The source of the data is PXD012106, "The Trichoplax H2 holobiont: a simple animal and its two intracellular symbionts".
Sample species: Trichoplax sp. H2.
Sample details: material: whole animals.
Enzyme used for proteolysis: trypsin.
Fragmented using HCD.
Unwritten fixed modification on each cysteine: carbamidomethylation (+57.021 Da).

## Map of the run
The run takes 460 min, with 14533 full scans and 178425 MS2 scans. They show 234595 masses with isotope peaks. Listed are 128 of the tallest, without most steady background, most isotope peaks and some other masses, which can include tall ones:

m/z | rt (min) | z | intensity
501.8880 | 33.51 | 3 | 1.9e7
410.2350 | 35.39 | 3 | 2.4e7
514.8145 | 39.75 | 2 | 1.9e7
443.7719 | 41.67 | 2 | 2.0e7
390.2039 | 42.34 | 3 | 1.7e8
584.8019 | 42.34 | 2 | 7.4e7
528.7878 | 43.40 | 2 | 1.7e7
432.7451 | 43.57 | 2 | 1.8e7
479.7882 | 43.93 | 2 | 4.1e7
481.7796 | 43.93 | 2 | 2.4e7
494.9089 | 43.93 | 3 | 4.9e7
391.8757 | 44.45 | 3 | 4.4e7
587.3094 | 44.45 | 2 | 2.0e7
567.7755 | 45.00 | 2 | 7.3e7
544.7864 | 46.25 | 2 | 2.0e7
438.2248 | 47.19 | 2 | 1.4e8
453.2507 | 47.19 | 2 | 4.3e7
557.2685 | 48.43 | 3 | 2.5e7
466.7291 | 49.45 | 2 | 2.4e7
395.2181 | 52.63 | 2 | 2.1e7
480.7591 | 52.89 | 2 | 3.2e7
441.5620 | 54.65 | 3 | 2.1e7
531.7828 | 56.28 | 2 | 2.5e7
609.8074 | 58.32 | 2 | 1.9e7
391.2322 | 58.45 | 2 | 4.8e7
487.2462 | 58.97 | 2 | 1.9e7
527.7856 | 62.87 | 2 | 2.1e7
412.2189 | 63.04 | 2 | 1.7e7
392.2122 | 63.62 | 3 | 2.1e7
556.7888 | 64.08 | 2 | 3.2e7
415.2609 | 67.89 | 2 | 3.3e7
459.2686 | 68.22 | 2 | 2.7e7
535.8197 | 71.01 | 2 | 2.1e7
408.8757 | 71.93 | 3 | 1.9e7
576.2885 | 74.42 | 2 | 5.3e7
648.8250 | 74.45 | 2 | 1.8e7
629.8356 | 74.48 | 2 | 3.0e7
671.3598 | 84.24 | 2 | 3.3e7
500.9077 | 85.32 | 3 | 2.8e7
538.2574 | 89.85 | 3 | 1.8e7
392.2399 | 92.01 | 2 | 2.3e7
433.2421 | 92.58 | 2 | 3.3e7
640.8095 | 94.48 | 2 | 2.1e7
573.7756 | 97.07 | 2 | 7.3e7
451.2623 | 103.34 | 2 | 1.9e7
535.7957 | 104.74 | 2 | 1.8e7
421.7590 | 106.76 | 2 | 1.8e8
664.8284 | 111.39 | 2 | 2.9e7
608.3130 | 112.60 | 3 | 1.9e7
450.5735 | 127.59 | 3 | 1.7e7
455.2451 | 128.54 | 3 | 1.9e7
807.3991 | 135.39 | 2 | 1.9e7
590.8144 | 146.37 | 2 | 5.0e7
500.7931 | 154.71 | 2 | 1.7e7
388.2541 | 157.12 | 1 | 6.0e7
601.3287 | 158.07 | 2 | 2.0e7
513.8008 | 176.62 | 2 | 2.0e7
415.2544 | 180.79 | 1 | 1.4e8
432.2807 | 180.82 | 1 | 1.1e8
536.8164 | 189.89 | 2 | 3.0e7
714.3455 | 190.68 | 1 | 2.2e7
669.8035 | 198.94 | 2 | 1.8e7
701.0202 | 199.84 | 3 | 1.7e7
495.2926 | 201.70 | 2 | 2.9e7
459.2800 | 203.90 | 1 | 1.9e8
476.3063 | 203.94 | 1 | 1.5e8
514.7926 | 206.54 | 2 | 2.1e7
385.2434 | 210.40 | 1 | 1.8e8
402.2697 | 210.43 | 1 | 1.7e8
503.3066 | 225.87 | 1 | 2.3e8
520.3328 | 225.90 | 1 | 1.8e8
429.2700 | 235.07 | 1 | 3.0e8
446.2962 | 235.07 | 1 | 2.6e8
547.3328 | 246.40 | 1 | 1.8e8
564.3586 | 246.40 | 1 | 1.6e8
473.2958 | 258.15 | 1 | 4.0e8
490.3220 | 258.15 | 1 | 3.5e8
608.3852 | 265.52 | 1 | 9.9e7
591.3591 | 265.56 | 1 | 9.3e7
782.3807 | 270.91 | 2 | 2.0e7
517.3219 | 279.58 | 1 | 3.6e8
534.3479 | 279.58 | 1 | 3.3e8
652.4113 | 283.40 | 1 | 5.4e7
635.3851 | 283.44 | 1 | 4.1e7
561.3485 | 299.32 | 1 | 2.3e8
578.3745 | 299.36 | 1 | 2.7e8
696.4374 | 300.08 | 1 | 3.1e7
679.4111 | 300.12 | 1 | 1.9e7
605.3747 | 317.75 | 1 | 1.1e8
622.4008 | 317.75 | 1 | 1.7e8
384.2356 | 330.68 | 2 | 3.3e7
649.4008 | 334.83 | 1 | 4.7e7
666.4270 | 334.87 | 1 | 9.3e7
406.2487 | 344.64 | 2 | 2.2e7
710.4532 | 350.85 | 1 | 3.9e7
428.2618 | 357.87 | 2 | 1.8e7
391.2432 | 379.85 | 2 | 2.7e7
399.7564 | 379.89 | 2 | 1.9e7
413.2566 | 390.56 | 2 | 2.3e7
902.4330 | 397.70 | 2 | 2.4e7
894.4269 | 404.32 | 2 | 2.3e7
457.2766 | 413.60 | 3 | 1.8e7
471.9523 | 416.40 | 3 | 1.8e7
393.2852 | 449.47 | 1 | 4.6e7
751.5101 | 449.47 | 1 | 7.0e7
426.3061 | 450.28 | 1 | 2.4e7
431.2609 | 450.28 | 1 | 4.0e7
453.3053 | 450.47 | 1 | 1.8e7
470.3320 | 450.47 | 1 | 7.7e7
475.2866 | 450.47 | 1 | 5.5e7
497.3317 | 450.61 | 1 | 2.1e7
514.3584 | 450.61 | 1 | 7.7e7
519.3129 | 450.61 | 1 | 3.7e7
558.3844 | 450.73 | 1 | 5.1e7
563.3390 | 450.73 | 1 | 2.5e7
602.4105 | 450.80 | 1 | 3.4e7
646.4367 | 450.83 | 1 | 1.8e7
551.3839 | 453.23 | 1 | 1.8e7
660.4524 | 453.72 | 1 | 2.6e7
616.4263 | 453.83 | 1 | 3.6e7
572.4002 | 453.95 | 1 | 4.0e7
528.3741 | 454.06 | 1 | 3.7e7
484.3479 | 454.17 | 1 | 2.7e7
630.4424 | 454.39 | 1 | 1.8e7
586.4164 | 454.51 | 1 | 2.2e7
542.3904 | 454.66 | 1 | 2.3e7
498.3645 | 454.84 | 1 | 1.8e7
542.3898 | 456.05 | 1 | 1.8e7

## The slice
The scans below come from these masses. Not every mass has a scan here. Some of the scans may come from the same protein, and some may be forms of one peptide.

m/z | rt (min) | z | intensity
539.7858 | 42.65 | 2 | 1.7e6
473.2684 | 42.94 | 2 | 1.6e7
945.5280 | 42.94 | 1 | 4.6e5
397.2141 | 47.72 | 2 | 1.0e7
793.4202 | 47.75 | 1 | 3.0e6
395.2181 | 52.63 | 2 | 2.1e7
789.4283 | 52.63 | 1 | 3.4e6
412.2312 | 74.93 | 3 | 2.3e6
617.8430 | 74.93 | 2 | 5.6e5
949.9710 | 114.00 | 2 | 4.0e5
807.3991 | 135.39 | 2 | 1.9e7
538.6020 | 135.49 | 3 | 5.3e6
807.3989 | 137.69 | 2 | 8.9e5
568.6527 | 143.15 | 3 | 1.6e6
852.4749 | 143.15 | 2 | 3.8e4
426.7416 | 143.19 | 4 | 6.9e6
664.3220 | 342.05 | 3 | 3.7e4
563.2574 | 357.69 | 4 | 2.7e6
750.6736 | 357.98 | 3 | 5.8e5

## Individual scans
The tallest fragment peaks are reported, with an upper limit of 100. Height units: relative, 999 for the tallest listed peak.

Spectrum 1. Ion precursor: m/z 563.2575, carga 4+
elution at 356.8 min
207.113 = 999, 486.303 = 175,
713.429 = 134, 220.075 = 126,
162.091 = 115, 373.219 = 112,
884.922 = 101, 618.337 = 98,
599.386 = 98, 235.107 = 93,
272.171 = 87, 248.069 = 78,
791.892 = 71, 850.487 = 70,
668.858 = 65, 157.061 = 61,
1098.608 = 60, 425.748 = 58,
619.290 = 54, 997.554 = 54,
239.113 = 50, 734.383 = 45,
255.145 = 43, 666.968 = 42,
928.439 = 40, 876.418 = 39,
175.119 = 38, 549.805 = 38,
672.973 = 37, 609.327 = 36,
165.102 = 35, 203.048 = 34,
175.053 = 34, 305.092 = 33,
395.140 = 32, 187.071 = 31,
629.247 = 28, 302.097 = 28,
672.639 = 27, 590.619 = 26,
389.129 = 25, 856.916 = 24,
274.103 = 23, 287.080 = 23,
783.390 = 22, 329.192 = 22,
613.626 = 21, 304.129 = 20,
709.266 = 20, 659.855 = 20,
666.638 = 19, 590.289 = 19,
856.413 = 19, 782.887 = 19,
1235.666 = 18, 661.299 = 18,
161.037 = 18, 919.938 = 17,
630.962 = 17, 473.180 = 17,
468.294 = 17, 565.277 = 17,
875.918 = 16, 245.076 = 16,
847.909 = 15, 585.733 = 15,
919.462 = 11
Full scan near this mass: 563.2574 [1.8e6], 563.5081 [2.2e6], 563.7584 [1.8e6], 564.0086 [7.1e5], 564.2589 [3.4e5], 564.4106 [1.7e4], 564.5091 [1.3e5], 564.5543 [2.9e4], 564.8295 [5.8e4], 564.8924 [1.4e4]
Shortlist:
1. SFCSGEDMTHTFHNLLTPR (0.99)
Protein: Metallo-beta-lactamase domain-containing protein (TRIADDRAFT_37642, B3RTI2, Trichoplax adhaerens)
Peak assignments:
y1: 175.12
internal-GE: 187.07
a2: 207.11
internal-CS-CO: 220.08
b2: 235.11
internal-TH: 239.11
internal-ED: 245.08
internal-CS: 248.07
y2-NH3: 255.15
y2: 272.17
internal-SGE: 274.10
internal-CSG-H2O: 287.08
internal-GED: 302.10
internal-CSG: 305.09
y3: 373.22
internal-SGED: 389.13
b3: 395.14
y7^2+: 425.75
y4-H2O: 468.29
y4: 486.30
y9^2+: 549.81
y15^3+: 590.29
y15^3+ 13C: 590.62
y5: 599.39
y10-H2O^2+: 609.33
y10^2+: 618.34
y16^3+: 619.29
y11-H2O^2+: 659.86
y11^2+: 668.86
y17^3+: 672.64
y17^3+ 13C: 672.97
y6: 713.43
y12^2+: 734.38
y13-H2O^2+: 782.89
y13-H2O^2+ 13C: 783.39
y13^2+: 791.89
y7: 850.49
y14^2+: 856.41
y14^2+ 13C: 856.92
y15-H2O^2+: 875.92
y15-NH3^2+: 876.42
y15^2+: 884.92
y16^2+: 928.44
y8: 997.55
y9: 1098.61
y10: 1235.67

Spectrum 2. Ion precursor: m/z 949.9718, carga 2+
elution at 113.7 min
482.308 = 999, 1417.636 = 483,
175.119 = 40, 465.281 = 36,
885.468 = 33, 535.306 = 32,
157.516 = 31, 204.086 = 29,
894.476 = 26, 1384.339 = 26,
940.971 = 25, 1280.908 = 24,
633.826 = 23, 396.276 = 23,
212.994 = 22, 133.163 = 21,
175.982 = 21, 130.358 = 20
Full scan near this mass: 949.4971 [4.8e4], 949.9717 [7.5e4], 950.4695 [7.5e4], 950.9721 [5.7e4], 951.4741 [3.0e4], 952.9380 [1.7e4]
Shortlist:
1. ERYPNVTQQEGDPPIR (0.60)
Protein: Metallo-beta-lactamase domain-containing protein (TRIADDRAFT_37642, B3RTI2, Trichoplax adhaerens), if the peptide is right
Peak assignments:
y1: 175.12
y4-NH3: 465.28
y4: 482.31
y15^2+: 885.47
p-H2O^2+: 940.97
b12: 1417.64

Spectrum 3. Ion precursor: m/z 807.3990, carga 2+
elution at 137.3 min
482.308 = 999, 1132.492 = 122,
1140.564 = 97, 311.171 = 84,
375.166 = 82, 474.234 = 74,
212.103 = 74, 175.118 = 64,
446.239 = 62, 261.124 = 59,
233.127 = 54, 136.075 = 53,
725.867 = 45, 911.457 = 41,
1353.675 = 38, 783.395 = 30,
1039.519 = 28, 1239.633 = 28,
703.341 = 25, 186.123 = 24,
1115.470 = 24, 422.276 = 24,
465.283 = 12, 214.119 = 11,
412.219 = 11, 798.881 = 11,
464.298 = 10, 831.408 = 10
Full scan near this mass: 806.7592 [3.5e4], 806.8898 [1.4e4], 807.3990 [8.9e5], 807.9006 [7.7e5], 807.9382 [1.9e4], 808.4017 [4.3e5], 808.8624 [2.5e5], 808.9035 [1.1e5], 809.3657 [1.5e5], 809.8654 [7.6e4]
Shortlist:
1. YPNVTQQEGDPPIR (0.99)
Protein: Metallo-beta-lactamase domain-containing protein (TRIADDRAFT_37642, B3RTI2, Trichoplax adhaerens)
Peak assignments:
imm(Y): 136.08
y1: 175.12
internal-NV-CO: 186.12
internal-PN: 212.10
internal-NV: 214.12
a2: 233.13
b2: 261.12
internal-PNV: 311.17
b3: 375.17
internal-PNVT: 412.22
a4: 446.24
y4-H2O: 464.30
y4-NH3: 465.28
b4: 474.23
y4: 482.31
b6: 703.34
y13^2+: 725.87
y7: 783.40
p-NH3^2+: 798.88
y8: 911.46
y9: 1039.52
b10-NH3: 1115.47
b10: 1132.49
y10: 1140.56
y11: 1239.63
y12: 1353.68

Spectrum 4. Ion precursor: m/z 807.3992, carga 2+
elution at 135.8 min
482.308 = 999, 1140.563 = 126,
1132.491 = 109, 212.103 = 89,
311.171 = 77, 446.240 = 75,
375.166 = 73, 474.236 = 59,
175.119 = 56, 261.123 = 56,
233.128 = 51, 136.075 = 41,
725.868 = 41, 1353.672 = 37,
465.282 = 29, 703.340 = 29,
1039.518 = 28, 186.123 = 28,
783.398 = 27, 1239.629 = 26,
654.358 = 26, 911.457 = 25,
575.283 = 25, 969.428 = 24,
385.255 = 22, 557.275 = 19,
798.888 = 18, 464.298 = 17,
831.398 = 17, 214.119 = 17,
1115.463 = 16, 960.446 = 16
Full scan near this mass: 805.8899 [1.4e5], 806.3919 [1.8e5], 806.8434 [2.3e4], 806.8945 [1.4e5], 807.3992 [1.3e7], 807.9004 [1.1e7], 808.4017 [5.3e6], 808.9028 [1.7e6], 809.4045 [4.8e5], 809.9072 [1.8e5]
Same precursor as scan 3, but 2 min earlier. The peaks in common include that scan's y4, y7, y8, y9, y10, y11, y12 and y13^2+.
Shortlist:
1. YPNVTQQEGDPPIR (0.99)
Protein: Metallo-beta-lactamase domain-containing protein (TRIADDRAFT_37642, B3RTI2, Trichoplax adhaerens)
Peak assignments:
imm(Y): 136.08
y1: 175.12
internal-NV-CO: 186.12
internal-PN: 212.10
internal-NV: 214.12
a2: 233.13
b2: 261.12
internal-PNV: 311.17
b3: 375.17
y3: 385.26
a4: 446.24
y4-H2O: 464.30
y4-NH3: 465.28
b4: 474.24
y4: 482.31
b5-H2O: 557.28
b5: 575.28
y6: 654.36
b6: 703.34
y13^2+: 725.87
y7: 783.40
p-NH3^2+: 798.89
b7: 831.40
y8: 911.46
b8: 960.45
y9: 1039.52
b10-NH3: 1115.46
b10: 1132.49
y10: 1140.56
y11: 1239.63
y12: 1353.67

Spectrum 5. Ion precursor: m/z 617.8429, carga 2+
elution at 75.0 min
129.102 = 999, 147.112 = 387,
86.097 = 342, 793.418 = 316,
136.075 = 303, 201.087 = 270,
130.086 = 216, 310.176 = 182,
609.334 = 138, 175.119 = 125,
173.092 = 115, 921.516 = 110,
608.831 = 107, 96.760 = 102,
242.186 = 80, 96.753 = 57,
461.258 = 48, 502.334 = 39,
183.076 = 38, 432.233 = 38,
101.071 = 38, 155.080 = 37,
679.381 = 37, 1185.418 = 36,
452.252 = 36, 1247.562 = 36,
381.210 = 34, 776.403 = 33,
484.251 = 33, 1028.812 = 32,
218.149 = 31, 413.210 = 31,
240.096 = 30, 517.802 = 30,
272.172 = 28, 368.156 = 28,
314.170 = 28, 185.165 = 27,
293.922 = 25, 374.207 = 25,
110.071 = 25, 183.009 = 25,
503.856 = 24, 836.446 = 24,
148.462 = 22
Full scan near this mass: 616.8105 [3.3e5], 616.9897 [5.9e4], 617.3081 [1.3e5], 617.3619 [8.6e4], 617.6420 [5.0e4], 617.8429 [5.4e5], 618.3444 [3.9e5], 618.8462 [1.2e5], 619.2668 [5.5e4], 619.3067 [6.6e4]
Shortlist:
1. EALKNLNAAYK (0.99)
Protein: Metallo-beta-lactamase domain-containing protein (TRIADDRAFT_37642, B3RTI2, Trichoplax adhaerens)
Peak assignments:
imm(L/I): 86.10
y1-H2O: 129.10
y1-NH3: 130.09
imm(Y): 136.08
y1: 147.11
a2: 173.09
b2-H2O: 183.08
b2: 201.09
internal-LK: 242.19
y2: 310.18
b3: 314.17
y3: 381.21
internal-NLNA: 413.21
y4: 452.25
y8^2+: 461.26
y9^2+: 517.80
p-H2O^2+: 608.83
p-NH3^2+: 609.33
y6: 679.38
y7: 793.42
y8: 921.52

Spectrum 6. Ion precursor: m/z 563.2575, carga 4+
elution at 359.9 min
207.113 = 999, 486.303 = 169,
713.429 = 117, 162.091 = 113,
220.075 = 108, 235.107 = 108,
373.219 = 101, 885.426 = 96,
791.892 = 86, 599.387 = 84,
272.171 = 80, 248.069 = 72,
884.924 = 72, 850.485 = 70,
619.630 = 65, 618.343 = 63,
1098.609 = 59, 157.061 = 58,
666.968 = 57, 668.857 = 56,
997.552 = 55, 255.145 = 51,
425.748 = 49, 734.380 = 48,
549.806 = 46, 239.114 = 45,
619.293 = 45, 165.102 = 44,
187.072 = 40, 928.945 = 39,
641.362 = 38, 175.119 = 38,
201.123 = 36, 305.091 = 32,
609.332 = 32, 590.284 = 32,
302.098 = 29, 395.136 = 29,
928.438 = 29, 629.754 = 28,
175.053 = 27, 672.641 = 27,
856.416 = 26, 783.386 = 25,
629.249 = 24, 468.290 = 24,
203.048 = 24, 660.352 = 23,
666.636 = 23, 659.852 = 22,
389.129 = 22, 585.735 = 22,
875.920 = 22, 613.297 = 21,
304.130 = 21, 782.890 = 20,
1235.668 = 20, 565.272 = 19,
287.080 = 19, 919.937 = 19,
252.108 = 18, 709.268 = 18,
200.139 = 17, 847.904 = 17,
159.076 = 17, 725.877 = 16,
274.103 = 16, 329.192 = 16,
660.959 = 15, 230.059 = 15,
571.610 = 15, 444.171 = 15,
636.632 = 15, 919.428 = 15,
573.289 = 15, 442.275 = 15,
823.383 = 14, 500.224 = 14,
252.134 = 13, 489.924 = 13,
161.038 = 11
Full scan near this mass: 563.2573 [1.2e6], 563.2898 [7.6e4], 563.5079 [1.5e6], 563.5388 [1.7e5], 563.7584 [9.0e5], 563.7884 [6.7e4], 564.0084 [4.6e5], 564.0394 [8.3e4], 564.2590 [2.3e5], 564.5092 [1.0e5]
The same precursor as scan 1, but 3 min later. Recurring here: that scan's y12^2+, y13^2+, y14^2+, y15^2+, y15^3+, y16^2+, y16^3+ and y17^3+.
Shortlist:
1. SFCSGEDMTHTFHNLLTPR (0.99)
Protein: Metallo-beta-lactamase domain-containing protein (TRIADDRAFT_37642, B3RTI2, Trichoplax adhaerens)
Peak assignments:
internal-GE-CO: 159.08
y1: 175.12
internal-GE: 187.07
a2: 207.11
internal-CS-CO: 220.08
internal-CS-H2O: 230.06
b2: 235.11
internal-TH: 239.11
internal-CS: 248.07
internal-HN: 252.11
y2-NH3: 255.15
y2: 272.17
internal-SGE: 274.10
internal-CSG-H2O: 287.08
internal-GED: 302.10
internal-CSG: 305.09
y3: 373.22
internal-SGED: 389.13
b3: 395.14
y7^2+: 425.75
y4-H2O: 468.29
y4: 486.30
y12^3+: 489.92
internal-TFHN: 500.22
y9^2+: 549.81
y15^3+: 590.28
y5: 599.39
y10-H2O^2+: 609.33
y10^2+: 618.34
y16^3+: 619.29
y16^3+ 13C: 619.63
y11-H2O^2+: 659.85
y11-NH3^2+: 660.35
y11^2+: 668.86
y17^3+: 672.64
y6: 713.43
y12^2+: 734.38
y13-H2O^2+: 782.89
y13-NH3^2+: 783.39
y13^2+: 791.89
y14-NH3^2+: 847.90
y7: 850.49
y14^2+: 856.42
y15-H2O^2+: 875.92
y15^2+: 884.92
y15^2+ 13C: 885.43
y16-H2O^2+: 919.43
y16-NH3^2+: 919.94
y16^2+: 928.44
y16^2+ 13C: 928.95
y8: 997.55
y9: 1098.61
y10: 1235.67

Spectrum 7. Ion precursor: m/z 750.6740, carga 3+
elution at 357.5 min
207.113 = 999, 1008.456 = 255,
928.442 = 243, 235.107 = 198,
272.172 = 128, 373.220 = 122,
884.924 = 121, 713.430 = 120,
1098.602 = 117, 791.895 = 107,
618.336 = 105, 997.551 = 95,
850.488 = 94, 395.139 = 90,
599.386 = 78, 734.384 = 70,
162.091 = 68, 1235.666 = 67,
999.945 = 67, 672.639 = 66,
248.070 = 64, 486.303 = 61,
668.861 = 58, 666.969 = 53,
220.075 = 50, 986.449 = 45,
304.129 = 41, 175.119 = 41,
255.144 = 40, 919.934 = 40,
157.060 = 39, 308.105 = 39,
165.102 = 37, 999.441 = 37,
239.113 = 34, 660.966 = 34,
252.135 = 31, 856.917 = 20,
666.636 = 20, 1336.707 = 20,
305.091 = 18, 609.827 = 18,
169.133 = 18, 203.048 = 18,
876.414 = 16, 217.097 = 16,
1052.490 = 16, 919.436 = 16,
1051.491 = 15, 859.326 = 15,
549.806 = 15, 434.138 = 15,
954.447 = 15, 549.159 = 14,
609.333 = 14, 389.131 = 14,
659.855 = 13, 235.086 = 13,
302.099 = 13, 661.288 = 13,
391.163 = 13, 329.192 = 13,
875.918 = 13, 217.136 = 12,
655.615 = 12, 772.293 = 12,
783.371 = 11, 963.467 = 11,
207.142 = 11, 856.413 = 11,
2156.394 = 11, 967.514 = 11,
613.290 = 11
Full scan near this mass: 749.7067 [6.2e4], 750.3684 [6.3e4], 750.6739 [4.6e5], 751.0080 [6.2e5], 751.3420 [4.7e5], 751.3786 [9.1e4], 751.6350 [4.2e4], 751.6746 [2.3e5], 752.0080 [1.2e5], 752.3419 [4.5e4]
Same neutral mass as scan 1, in a different charge state. Recurring here: that scan's y10^2+, y11^2+, y12^2+, y13^2+, y14^2+, y15^2+, y16^2+ and y17^3+.
Shortlist:
1. SFCSGEDMTHTFHNLLTPR (0.99)
Protein: Metallo-beta-lactamase domain-containing protein (TRIADDRAFT_37642, B3RTI2, Trichoplax adhaerens)
Peak assignments:
y1: 175.12
a2: 207.11
b2-H2O: 217.10
internal-CS-CO: 220.08
b2: 235.11
internal-TH: 239.11
internal-CS: 248.07
y2-NH3: 255.14
y2: 272.17
internal-GED: 302.10
internal-CSG: 305.09
internal-FC: 308.11
y3: 373.22
internal-SGED: 389.13
b3: 395.14
y4: 486.30
y9^2+: 549.81
y5: 599.39
y10-H2O^2+: 609.33
y10-NH3^2+: 609.83
y10^2+: 618.34
y11-H2O^2+: 659.86
y11^2+: 668.86
y17^3+: 672.64
y6: 713.43
y12^2+: 734.38
y13-NH3^2+: 783.37
y13^2+: 791.90
y7: 850.49
y14^2+: 856.41
y14^2+ 13C: 856.92
y15-H2O^2+: 875.92
y15-NH3^2+: 876.41
y15^2+: 884.92
y16-H2O^2+: 919.44
y16-NH3^2+: 919.93
y16^2+: 928.44
y8: 997.55
y17-H2O^2+: 999.44
y17-NH3^2+: 999.95
y17^2+: 1008.46
y9: 1098.60
y10: 1235.67
y11: 1336.71

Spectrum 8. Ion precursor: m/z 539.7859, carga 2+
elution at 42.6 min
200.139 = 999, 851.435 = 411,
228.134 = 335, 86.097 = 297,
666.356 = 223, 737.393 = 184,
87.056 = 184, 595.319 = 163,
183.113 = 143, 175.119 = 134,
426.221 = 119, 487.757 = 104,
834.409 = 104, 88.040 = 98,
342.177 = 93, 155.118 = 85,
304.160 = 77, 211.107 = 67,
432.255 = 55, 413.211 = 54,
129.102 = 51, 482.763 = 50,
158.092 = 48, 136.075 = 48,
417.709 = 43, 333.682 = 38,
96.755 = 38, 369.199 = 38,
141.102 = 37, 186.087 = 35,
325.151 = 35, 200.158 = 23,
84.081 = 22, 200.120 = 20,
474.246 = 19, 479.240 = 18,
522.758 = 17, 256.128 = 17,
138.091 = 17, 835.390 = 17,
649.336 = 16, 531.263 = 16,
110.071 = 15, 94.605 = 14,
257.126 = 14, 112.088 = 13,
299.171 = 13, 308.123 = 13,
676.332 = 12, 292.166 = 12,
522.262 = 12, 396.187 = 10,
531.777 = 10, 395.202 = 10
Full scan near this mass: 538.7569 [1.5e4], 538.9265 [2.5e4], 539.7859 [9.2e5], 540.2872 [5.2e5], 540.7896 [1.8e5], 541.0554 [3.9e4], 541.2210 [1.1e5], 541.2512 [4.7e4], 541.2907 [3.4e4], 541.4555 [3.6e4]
Shortlist:
1. NLNAAYKER (0.99)
Protein: Metallo-beta-lactamase domain-containing protein (TRIADDRAFT_37642, B3RTI2, Trichoplax adhaerens)
Peak assignments:
imm(K-NH3): 84.08
imm(L/I): 86.10
a1: 87.06
imm(R-NH3): 112.09
imm(Y): 136.08
y1-NH3: 158.09
y1: 175.12
internal-NA: 186.09
a2: 200.14
b2-NH3: 211.11
b2: 228.13
internal-NAA: 257.13
internal-YK: 292.17
internal-LNA: 299.17
y2: 304.16
b3-NH3: 325.15
y5^2+: 333.68
b3: 342.18
y6^2+: 369.20
b4-H2O: 395.20
b4-NH3: 396.19
b4: 413.21
y7-NH3^2+: 417.71
y7^2+: 426.22
y3: 432.26
y8-NH3^2+: 474.25
y8^2+: 482.76
y4: 595.32
y5: 666.36
y6: 737.39
y7-NH3: 834.41
y7: 851.44

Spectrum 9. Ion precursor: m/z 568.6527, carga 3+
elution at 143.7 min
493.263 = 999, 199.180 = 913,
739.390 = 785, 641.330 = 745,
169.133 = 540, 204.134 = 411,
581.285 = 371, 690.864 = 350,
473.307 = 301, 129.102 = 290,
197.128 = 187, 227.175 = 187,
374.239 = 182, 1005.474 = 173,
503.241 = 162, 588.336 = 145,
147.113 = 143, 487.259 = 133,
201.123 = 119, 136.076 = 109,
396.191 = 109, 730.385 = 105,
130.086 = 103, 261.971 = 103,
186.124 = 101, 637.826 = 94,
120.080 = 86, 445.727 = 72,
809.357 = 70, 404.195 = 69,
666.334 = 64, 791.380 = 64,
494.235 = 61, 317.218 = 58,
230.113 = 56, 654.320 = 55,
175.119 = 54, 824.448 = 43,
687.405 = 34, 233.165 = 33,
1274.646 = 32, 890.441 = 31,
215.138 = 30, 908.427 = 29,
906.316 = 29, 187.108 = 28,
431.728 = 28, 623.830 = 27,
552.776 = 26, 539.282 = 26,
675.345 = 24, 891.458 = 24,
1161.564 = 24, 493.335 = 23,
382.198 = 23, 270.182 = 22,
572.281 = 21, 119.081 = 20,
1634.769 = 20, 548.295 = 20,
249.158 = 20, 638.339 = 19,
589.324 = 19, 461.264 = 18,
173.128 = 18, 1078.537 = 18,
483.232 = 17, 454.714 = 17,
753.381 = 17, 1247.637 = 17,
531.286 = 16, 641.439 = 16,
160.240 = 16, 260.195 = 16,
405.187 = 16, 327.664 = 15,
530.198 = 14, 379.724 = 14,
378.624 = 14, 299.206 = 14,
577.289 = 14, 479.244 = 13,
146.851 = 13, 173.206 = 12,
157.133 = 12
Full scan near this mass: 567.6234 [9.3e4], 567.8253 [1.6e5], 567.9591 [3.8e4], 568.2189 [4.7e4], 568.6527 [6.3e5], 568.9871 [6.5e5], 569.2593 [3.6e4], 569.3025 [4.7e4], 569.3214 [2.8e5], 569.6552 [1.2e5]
Shortlist:
1. LLPVGERDHVDVGIGK (0.99)
Protein: Metallo-beta-lactamase domain-containing protein (TRIADDRAFT_37642, B3RTI2, Trichoplax adhaerens)
Peak assignments:
y1-H2O: 129.10
y1-NH3: 130.09
y1: 147.11
internal-PV-CO: 169.13
y2-H2O: 186.12
y2-NH3: 187.11
internal-PV: 197.13
a2: 199.18
y2: 204.13
b2: 227.18
internal-VGI: 270.18
y3-H2O: 299.21
y3: 317.22
y4: 374.24
y5: 473.31
y14^3+: 493.26
y10^2+: 548.30
y6: 588.34
y12^2+: 641.33
internal-PVGERD: 654.32
y7: 687.41
y13^2+: 690.86
y14-H2O^2+: 730.39
y14^2+: 739.39

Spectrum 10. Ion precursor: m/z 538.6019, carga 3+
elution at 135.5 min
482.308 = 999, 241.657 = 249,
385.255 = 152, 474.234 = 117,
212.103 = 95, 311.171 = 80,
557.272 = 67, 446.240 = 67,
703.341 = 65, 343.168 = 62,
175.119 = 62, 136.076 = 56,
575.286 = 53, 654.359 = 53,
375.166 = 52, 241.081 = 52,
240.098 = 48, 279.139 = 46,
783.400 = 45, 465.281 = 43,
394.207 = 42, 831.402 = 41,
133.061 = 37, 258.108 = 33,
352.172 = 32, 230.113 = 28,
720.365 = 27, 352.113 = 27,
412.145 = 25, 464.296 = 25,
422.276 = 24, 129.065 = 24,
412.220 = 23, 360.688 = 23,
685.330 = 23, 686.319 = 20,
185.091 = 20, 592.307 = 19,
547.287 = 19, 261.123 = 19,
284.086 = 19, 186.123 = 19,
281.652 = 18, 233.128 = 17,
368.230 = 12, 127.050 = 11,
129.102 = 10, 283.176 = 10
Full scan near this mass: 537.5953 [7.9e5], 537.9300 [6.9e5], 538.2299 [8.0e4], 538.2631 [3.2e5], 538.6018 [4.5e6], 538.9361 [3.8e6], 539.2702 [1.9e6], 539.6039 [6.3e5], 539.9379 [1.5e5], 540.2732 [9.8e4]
The same neutral mass as scan 4, in a different charge state and at about the same time. The peaks in common include that scan's b5, b6, b7, y1, y3, y4, y6 and y7.
Shortlist:
1. YPNVTQQEGDPPIR (0.98)
Protein: Metallo-beta-lactamase domain-containing protein (TRIADDRAFT_37642, B3RTI2, Trichoplax adhaerens)
Peak assignments:
imm(Y): 136.08
y1: 175.12
internal-PN: 212.10
internal-TQ: 230.11
a2: 233.13
internal-QE-H2O: 240.10
y4^2+: 241.66
internal-QE: 258.11
b2: 261.12
internal-PNV: 311.17
y3-NH3: 368.23
b3: 375.17
y3: 385.26
internal-PNVT: 412.22
a4: 446.24
y4-H2O: 464.30
y4-NH3: 465.28
b4: 474.23
y4: 482.31
a5: 547.29
b5-H2O: 557.27
b5: 575.29
y6: 654.36
b6-H2O: 685.33
b6-NH3: 686.32
b6: 703.34
y7: 783.40
b7: 831.40

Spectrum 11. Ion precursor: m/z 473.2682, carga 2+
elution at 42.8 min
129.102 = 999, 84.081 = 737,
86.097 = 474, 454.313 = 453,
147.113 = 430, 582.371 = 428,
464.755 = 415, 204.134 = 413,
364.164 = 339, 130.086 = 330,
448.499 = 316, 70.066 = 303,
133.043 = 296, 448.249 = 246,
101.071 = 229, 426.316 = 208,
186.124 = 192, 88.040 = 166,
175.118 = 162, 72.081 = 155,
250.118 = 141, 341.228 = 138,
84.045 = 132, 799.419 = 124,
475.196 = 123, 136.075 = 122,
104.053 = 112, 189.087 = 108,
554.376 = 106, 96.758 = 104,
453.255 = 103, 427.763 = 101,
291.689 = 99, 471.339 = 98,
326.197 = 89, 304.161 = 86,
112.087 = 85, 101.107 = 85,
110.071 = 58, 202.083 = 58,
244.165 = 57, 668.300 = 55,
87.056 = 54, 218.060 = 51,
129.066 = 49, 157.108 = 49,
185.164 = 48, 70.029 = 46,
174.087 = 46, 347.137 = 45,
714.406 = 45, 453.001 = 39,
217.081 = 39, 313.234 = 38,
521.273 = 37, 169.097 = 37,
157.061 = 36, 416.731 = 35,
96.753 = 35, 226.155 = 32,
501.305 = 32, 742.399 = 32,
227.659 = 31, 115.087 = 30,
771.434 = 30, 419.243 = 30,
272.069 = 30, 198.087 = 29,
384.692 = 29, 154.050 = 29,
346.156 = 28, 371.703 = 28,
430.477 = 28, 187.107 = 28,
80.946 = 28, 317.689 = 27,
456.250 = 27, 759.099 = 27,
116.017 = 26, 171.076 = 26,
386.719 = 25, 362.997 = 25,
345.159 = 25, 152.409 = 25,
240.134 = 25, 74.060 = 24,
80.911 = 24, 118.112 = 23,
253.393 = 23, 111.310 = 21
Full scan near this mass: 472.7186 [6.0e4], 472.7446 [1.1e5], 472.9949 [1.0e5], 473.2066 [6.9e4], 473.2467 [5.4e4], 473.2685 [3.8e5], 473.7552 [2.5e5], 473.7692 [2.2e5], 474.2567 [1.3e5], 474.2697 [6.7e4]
Shortlist:
1. RALIQCGK (0.98)
Protein: Metallo-beta-lactamase domain-containing protein (TRIADDRAFT_37642, B3RTI2, Trichoplax adhaerens)
Peak assignments:
imm(Q-NH3): 84.05
imm(K-NH3): 84.08
imm(L/I): 86.10
imm(Q): 101.07
imm(K): 101.11
imm(R-NH3): 112.09
y1-H2O: 129.10
y1-NH3: 130.09
imm(C(cam)): 133.04
y1: 147.11
y2-H2O: 186.12
y2-NH3: 187.11
y2: 204.13
b4^2+: 227.66
b5^2+: 291.69
a3: 313.23
b3: 341.23
y3-NH3: 347.14
y3: 364.16
b6^2+: 371.70
a4: 426.32
b4: 454.31
p-NH3^2+: 464.76
y4-NH3: 475.20
a5: 554.38
b5: 582.37
a6: 714.41
b6: 742.40
b7: 799.42

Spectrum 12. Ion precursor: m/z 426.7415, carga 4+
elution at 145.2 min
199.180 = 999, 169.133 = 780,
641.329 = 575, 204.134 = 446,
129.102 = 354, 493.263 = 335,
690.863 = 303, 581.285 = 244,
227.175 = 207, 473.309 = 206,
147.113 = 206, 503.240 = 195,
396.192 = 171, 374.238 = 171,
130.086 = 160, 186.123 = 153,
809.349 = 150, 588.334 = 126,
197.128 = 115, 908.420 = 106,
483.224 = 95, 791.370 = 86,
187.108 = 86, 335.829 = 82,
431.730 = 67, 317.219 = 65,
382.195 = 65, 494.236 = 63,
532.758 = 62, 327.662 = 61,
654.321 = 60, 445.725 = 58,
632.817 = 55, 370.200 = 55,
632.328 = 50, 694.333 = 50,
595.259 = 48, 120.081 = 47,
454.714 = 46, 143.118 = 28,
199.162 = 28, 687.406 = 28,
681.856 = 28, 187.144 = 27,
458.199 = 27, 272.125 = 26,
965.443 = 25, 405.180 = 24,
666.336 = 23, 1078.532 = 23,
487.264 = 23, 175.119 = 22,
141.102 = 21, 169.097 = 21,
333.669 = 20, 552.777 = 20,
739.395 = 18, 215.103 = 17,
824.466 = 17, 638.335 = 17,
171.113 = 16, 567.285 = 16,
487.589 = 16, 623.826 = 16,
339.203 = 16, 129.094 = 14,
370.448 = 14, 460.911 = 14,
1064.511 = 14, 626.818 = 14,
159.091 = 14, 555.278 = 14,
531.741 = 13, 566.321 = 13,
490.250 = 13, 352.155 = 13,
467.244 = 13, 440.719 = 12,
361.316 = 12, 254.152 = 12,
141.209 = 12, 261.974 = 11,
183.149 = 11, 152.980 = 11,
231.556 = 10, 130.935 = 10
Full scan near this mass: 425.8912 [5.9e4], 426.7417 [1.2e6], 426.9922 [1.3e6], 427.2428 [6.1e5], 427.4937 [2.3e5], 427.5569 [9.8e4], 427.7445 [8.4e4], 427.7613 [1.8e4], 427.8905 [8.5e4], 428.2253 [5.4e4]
The same neutral mass as scan 9, in a different charge state. Recurring here: scan 9's y4, y5, y6, y7, y12^2+, y13^2+, y14^2+ and y14^3+.
Shortlist:
1. LLPVGERDHVDVGIGK (0.99)
Protein: Metallo-beta-lactamase domain-containing protein (TRIADDRAFT_37642, B3RTI2, Trichoplax adhaerens)
Peak assignments:
y1-H2O: 129.10
y1-NH3: 130.09
internal-GI-CO: 143.12
y1: 147.11
internal-PV-CO: 169.13
internal-GI: 171.11
y2-H2O: 186.12
y2-NH3: 187.11
internal-PV: 197.13
a2: 199.18
y2: 204.13
internal-VD: 215.10
b2: 227.18
internal-DVG: 272.13
y3: 317.22
y14^4+: 370.20
y14^4+ 13C: 370.45
y4: 374.24
internal-GERD: 458.20
y13^3+: 460.91
y5: 473.31
y14^3+: 493.26
y6: 588.33
y12-H2O^2+: 632.33
y12-NH3^2+: 632.82
y12^2+: 641.33
internal-PVGERD: 654.32
y13-H2O^2+: 681.86
y7: 687.41
y13^2+: 690.86
y14^2+: 739.40
y8: 824.47

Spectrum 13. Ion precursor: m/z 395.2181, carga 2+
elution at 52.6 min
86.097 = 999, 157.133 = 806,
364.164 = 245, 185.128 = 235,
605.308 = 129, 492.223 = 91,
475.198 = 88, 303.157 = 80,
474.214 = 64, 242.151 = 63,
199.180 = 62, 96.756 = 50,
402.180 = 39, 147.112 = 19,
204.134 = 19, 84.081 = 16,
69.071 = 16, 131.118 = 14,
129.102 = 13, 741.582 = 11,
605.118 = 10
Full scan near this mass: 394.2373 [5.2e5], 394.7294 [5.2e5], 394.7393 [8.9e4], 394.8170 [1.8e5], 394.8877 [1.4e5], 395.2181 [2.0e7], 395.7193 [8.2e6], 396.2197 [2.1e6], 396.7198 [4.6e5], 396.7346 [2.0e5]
Compared with scan 11, the neutral mass is about 156.10 Da lighter. The peaks in common include that scan's y1, y2 and y3. Shifted by that mass: that scan's b3 to 185.13 (b2 here).
Shortlist:
1. ALIQCGK (0.99)
Protein: Metallo-beta-lactamase domain-containing protein (TRIADDRAFT_37642, B3RTI2, Trichoplax adhaerens)
Peak assignments:
imm(K-NH3): 84.08
imm(L/I): 86.10
y1-H2O: 129.10
y1: 147.11
a2: 157.13
b2: 185.13
y2: 204.13
internal-IQ: 242.15
y5^2+: 303.16
y3: 364.16
internal-IQC: 402.18
y4-H2O: 474.21
y4-NH3: 475.20
y4: 492.22
y5: 605.31

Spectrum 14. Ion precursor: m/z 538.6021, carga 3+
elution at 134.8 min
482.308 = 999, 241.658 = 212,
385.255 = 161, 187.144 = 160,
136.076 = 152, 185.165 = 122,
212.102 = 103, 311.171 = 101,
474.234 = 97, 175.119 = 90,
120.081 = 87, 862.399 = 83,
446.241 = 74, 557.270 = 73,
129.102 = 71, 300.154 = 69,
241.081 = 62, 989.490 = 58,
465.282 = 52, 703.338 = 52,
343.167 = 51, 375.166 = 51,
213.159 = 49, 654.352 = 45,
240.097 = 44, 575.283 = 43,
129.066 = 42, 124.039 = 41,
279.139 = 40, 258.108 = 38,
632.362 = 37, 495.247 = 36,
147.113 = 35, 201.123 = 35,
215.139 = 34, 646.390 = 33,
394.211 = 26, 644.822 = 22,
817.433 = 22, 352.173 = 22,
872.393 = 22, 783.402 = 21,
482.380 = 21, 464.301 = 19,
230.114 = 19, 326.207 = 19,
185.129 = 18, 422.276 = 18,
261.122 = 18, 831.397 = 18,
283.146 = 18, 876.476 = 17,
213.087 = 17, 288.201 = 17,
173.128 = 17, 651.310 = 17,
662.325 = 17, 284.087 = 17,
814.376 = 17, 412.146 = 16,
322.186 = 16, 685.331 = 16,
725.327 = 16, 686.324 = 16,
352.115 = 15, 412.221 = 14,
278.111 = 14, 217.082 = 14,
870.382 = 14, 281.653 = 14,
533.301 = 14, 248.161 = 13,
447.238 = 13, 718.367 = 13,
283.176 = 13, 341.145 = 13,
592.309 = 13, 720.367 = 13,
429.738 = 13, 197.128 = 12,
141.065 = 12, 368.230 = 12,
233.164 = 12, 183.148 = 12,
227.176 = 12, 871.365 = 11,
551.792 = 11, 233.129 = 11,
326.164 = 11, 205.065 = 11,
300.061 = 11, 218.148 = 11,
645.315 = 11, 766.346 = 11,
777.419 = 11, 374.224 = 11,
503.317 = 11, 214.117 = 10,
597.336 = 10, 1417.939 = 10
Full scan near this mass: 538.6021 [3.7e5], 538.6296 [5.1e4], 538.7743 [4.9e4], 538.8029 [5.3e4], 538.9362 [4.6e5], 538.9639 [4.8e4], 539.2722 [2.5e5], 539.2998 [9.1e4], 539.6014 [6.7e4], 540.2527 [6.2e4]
Same precursor as scan 10. Shared peaks include that scan's b6, b7, y1, y3, y4, y4^2+, y6 and y7.
Shortlist:
1. YPNVTQQEGDPPIR (0.99)
Protein: Metallo-beta-lactamase domain-containing protein (TRIADDRAFT_37642, B3RTI2, Trichoplax adhaerens)
Peak assignments:
imm(Y): 136.08
internal-VT-CO: 173.13
y1: 175.12
internal-VT: 201.12
internal-PN: 212.10
internal-DP: 213.09
internal-NV: 214.12
internal-TQ: 230.11
a2: 233.13
internal-QE-H2O: 240.10
y4^2+: 241.66
internal-QE: 258.11
b2: 261.12
y2: 288.20
internal-PNV: 311.17
y3-NH3: 368.23
b3: 375.17
y3: 385.26
internal-PNVT: 412.22
a4: 446.24
y4-NH3: 465.28
b4: 474.23
y4: 482.31
b5-H2O: 557.27
b5: 575.28
y5: 597.34
y6: 654.35
b6-H2O: 685.33
b6-NH3: 686.32
b6: 703.34
y7: 783.40
b7-NH3: 814.38
b7: 831.40

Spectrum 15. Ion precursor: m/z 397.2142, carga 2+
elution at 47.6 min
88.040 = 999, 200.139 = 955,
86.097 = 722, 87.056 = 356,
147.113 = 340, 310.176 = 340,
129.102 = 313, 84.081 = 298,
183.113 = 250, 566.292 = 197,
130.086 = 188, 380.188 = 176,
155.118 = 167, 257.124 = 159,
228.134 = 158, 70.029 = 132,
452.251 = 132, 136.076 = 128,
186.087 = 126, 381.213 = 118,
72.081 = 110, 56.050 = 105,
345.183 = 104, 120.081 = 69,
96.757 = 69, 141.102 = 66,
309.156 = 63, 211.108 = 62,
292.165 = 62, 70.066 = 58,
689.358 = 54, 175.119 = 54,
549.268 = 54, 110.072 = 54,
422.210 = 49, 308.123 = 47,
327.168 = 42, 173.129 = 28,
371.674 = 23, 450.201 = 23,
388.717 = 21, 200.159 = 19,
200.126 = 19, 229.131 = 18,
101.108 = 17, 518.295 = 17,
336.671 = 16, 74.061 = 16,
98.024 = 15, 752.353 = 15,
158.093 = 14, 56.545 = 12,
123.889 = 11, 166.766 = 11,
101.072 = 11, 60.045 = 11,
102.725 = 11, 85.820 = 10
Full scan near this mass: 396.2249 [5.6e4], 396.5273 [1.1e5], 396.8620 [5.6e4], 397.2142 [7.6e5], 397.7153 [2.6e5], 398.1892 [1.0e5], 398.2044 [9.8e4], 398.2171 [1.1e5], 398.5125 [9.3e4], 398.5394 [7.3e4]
Compared with scan 8, the neutral mass is about 285.14 Da lighter. Recurring here: scan 8's b2. Shifted by that mass: scan 8's y3 to 147.11 (y1 here), y4 to 310.18 (y2 here), y5 to 381.21 (y3 here), y6 to 452.25 (y4 here), y7 to 566.29 (y5 here).
Shortlist:
1. NLNAAYK (0.99)
Protein: Metallo-beta-lactamase domain-containing protein (TRIADDRAFT_37642, B3RTI2, Trichoplax adhaerens)
Peak assignments:
imm(K-NH3): 84.08
imm(L/I): 86.10
a1: 87.06
imm(K): 101.11
y1-H2O: 129.10
y1-NH3: 130.09
imm(Y): 136.08
y1: 147.11
internal-NA-CO: 158.09
internal-NA: 186.09
a2: 200.14
b2-NH3: 211.11
b2: 228.13
internal-NAA: 257.12
y2-H2O: 292.17
y2: 310.18
y3: 381.21
y4: 452.25
y5-NH3: 549.27
y5: 566.29

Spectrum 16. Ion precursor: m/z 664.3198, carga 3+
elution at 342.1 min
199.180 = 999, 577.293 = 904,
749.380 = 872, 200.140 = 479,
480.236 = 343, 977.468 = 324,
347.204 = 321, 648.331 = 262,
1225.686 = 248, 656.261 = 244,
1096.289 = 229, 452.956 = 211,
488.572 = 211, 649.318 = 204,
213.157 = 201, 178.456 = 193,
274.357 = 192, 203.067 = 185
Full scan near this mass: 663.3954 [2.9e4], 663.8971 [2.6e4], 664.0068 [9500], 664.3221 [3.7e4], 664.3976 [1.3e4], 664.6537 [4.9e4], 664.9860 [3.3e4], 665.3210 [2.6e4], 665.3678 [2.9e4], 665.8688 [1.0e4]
Shortlist:
1. SDNGWIIIDPMTATETAR (0.90)
Protein: Metallo-beta-lactamase domain-containing protein (TRIADDRAFT_37642, B3RTI2, Trichoplax adhaerens)
Peak assignments:
b2: 203.07
y3: 347.20
y9-H2O^2+: 480.24
y5: 577.29
y6: 648.33
b6-NH3: 656.26
y7: 749.38
y9: 977.47

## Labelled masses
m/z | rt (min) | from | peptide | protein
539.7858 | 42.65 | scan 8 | NLNAAYKER | Metallo-beta-lactamase domain-containing protein (B3RTI2)
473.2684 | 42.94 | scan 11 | RALIQCGK | Metallo-beta-lactamase domain-containing protein (B3RTI2)
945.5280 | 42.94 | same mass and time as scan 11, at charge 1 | RALIQCGK | Metallo-beta-lactamase domain-containing protein (B3RTI2)
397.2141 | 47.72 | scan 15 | NLNAAYK | Metallo-beta-lactamase domain-containing protein (B3RTI2)
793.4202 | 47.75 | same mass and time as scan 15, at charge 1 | NLNAAYK | Metallo-beta-lactamase domain-containing protein (B3RTI2)
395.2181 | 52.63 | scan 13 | ALIQCGK | Metallo-beta-lactamase domain-containing protein (B3RTI2)
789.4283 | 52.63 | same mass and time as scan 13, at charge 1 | ALIQCGK | Metallo-beta-lactamase domain-containing protein (B3RTI2)
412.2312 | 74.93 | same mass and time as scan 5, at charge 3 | EALKNLNAAYK | Metallo-beta-lactamase domain-containing protein (B3RTI2)
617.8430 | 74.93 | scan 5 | EALKNLNAAYK | Metallo-beta-lactamase domain-containing protein (B3RTI2)
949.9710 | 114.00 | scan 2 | ERYPNVTQQEGDPPIR (uncertain) | Metallo-beta-lactamase domain-containing protein (B3RTI2), if the peptide is right
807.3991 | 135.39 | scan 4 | YPNVTQQEGDPPIR | Metallo-beta-lactamase domain-containing protein (B3RTI2)
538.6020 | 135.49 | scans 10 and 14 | YPNVTQQEGDPPIR | Metallo-beta-lactamase domain-containing protein (B3RTI2)
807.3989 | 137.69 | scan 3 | YPNVTQQEGDPPIR | Metallo-beta-lactamase domain-containing protein (B3RTI2)
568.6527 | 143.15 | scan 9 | LLPVGERDHVDVGIGK | Metallo-beta-lactamase domain-containing protein (B3RTI2)
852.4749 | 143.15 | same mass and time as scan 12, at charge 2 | LLPVGERDHVDVGIGK | Metallo-beta-lactamase domain-containing protein (B3RTI2)
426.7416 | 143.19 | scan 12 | LLPVGERDHVDVGIGK | Metallo-beta-lactamase domain-containing protein (B3RTI2)
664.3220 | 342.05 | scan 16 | SDNGWIIIDPMTATETAR | Metallo-beta-lactamase domain-containing protein (B3RTI2)
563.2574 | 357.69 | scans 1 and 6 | SFCSGEDMTHTFHNLLTPR | Metallo-beta-lactamase domain-containing protein (B3RTI2)
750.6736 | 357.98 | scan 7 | SFCSGEDMTHTFHNLLTPR | Metallo-beta-lactamase domain-containing protein (B3RTI2)

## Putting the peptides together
- Scans 1, 3, 4, 5, 6, 7, 8, 9, 10, 11, 12, 13, 14, 15 and 16: 9 peptides of Metallo-beta-lactamase domain-containing protein (TRIADDRAFT_37642, B3RTI2, Trichoplax adhaerens). These scans cover residues 118-162, 217-240 and 294-312 of its 697 residues. Scan 2 may belong here too.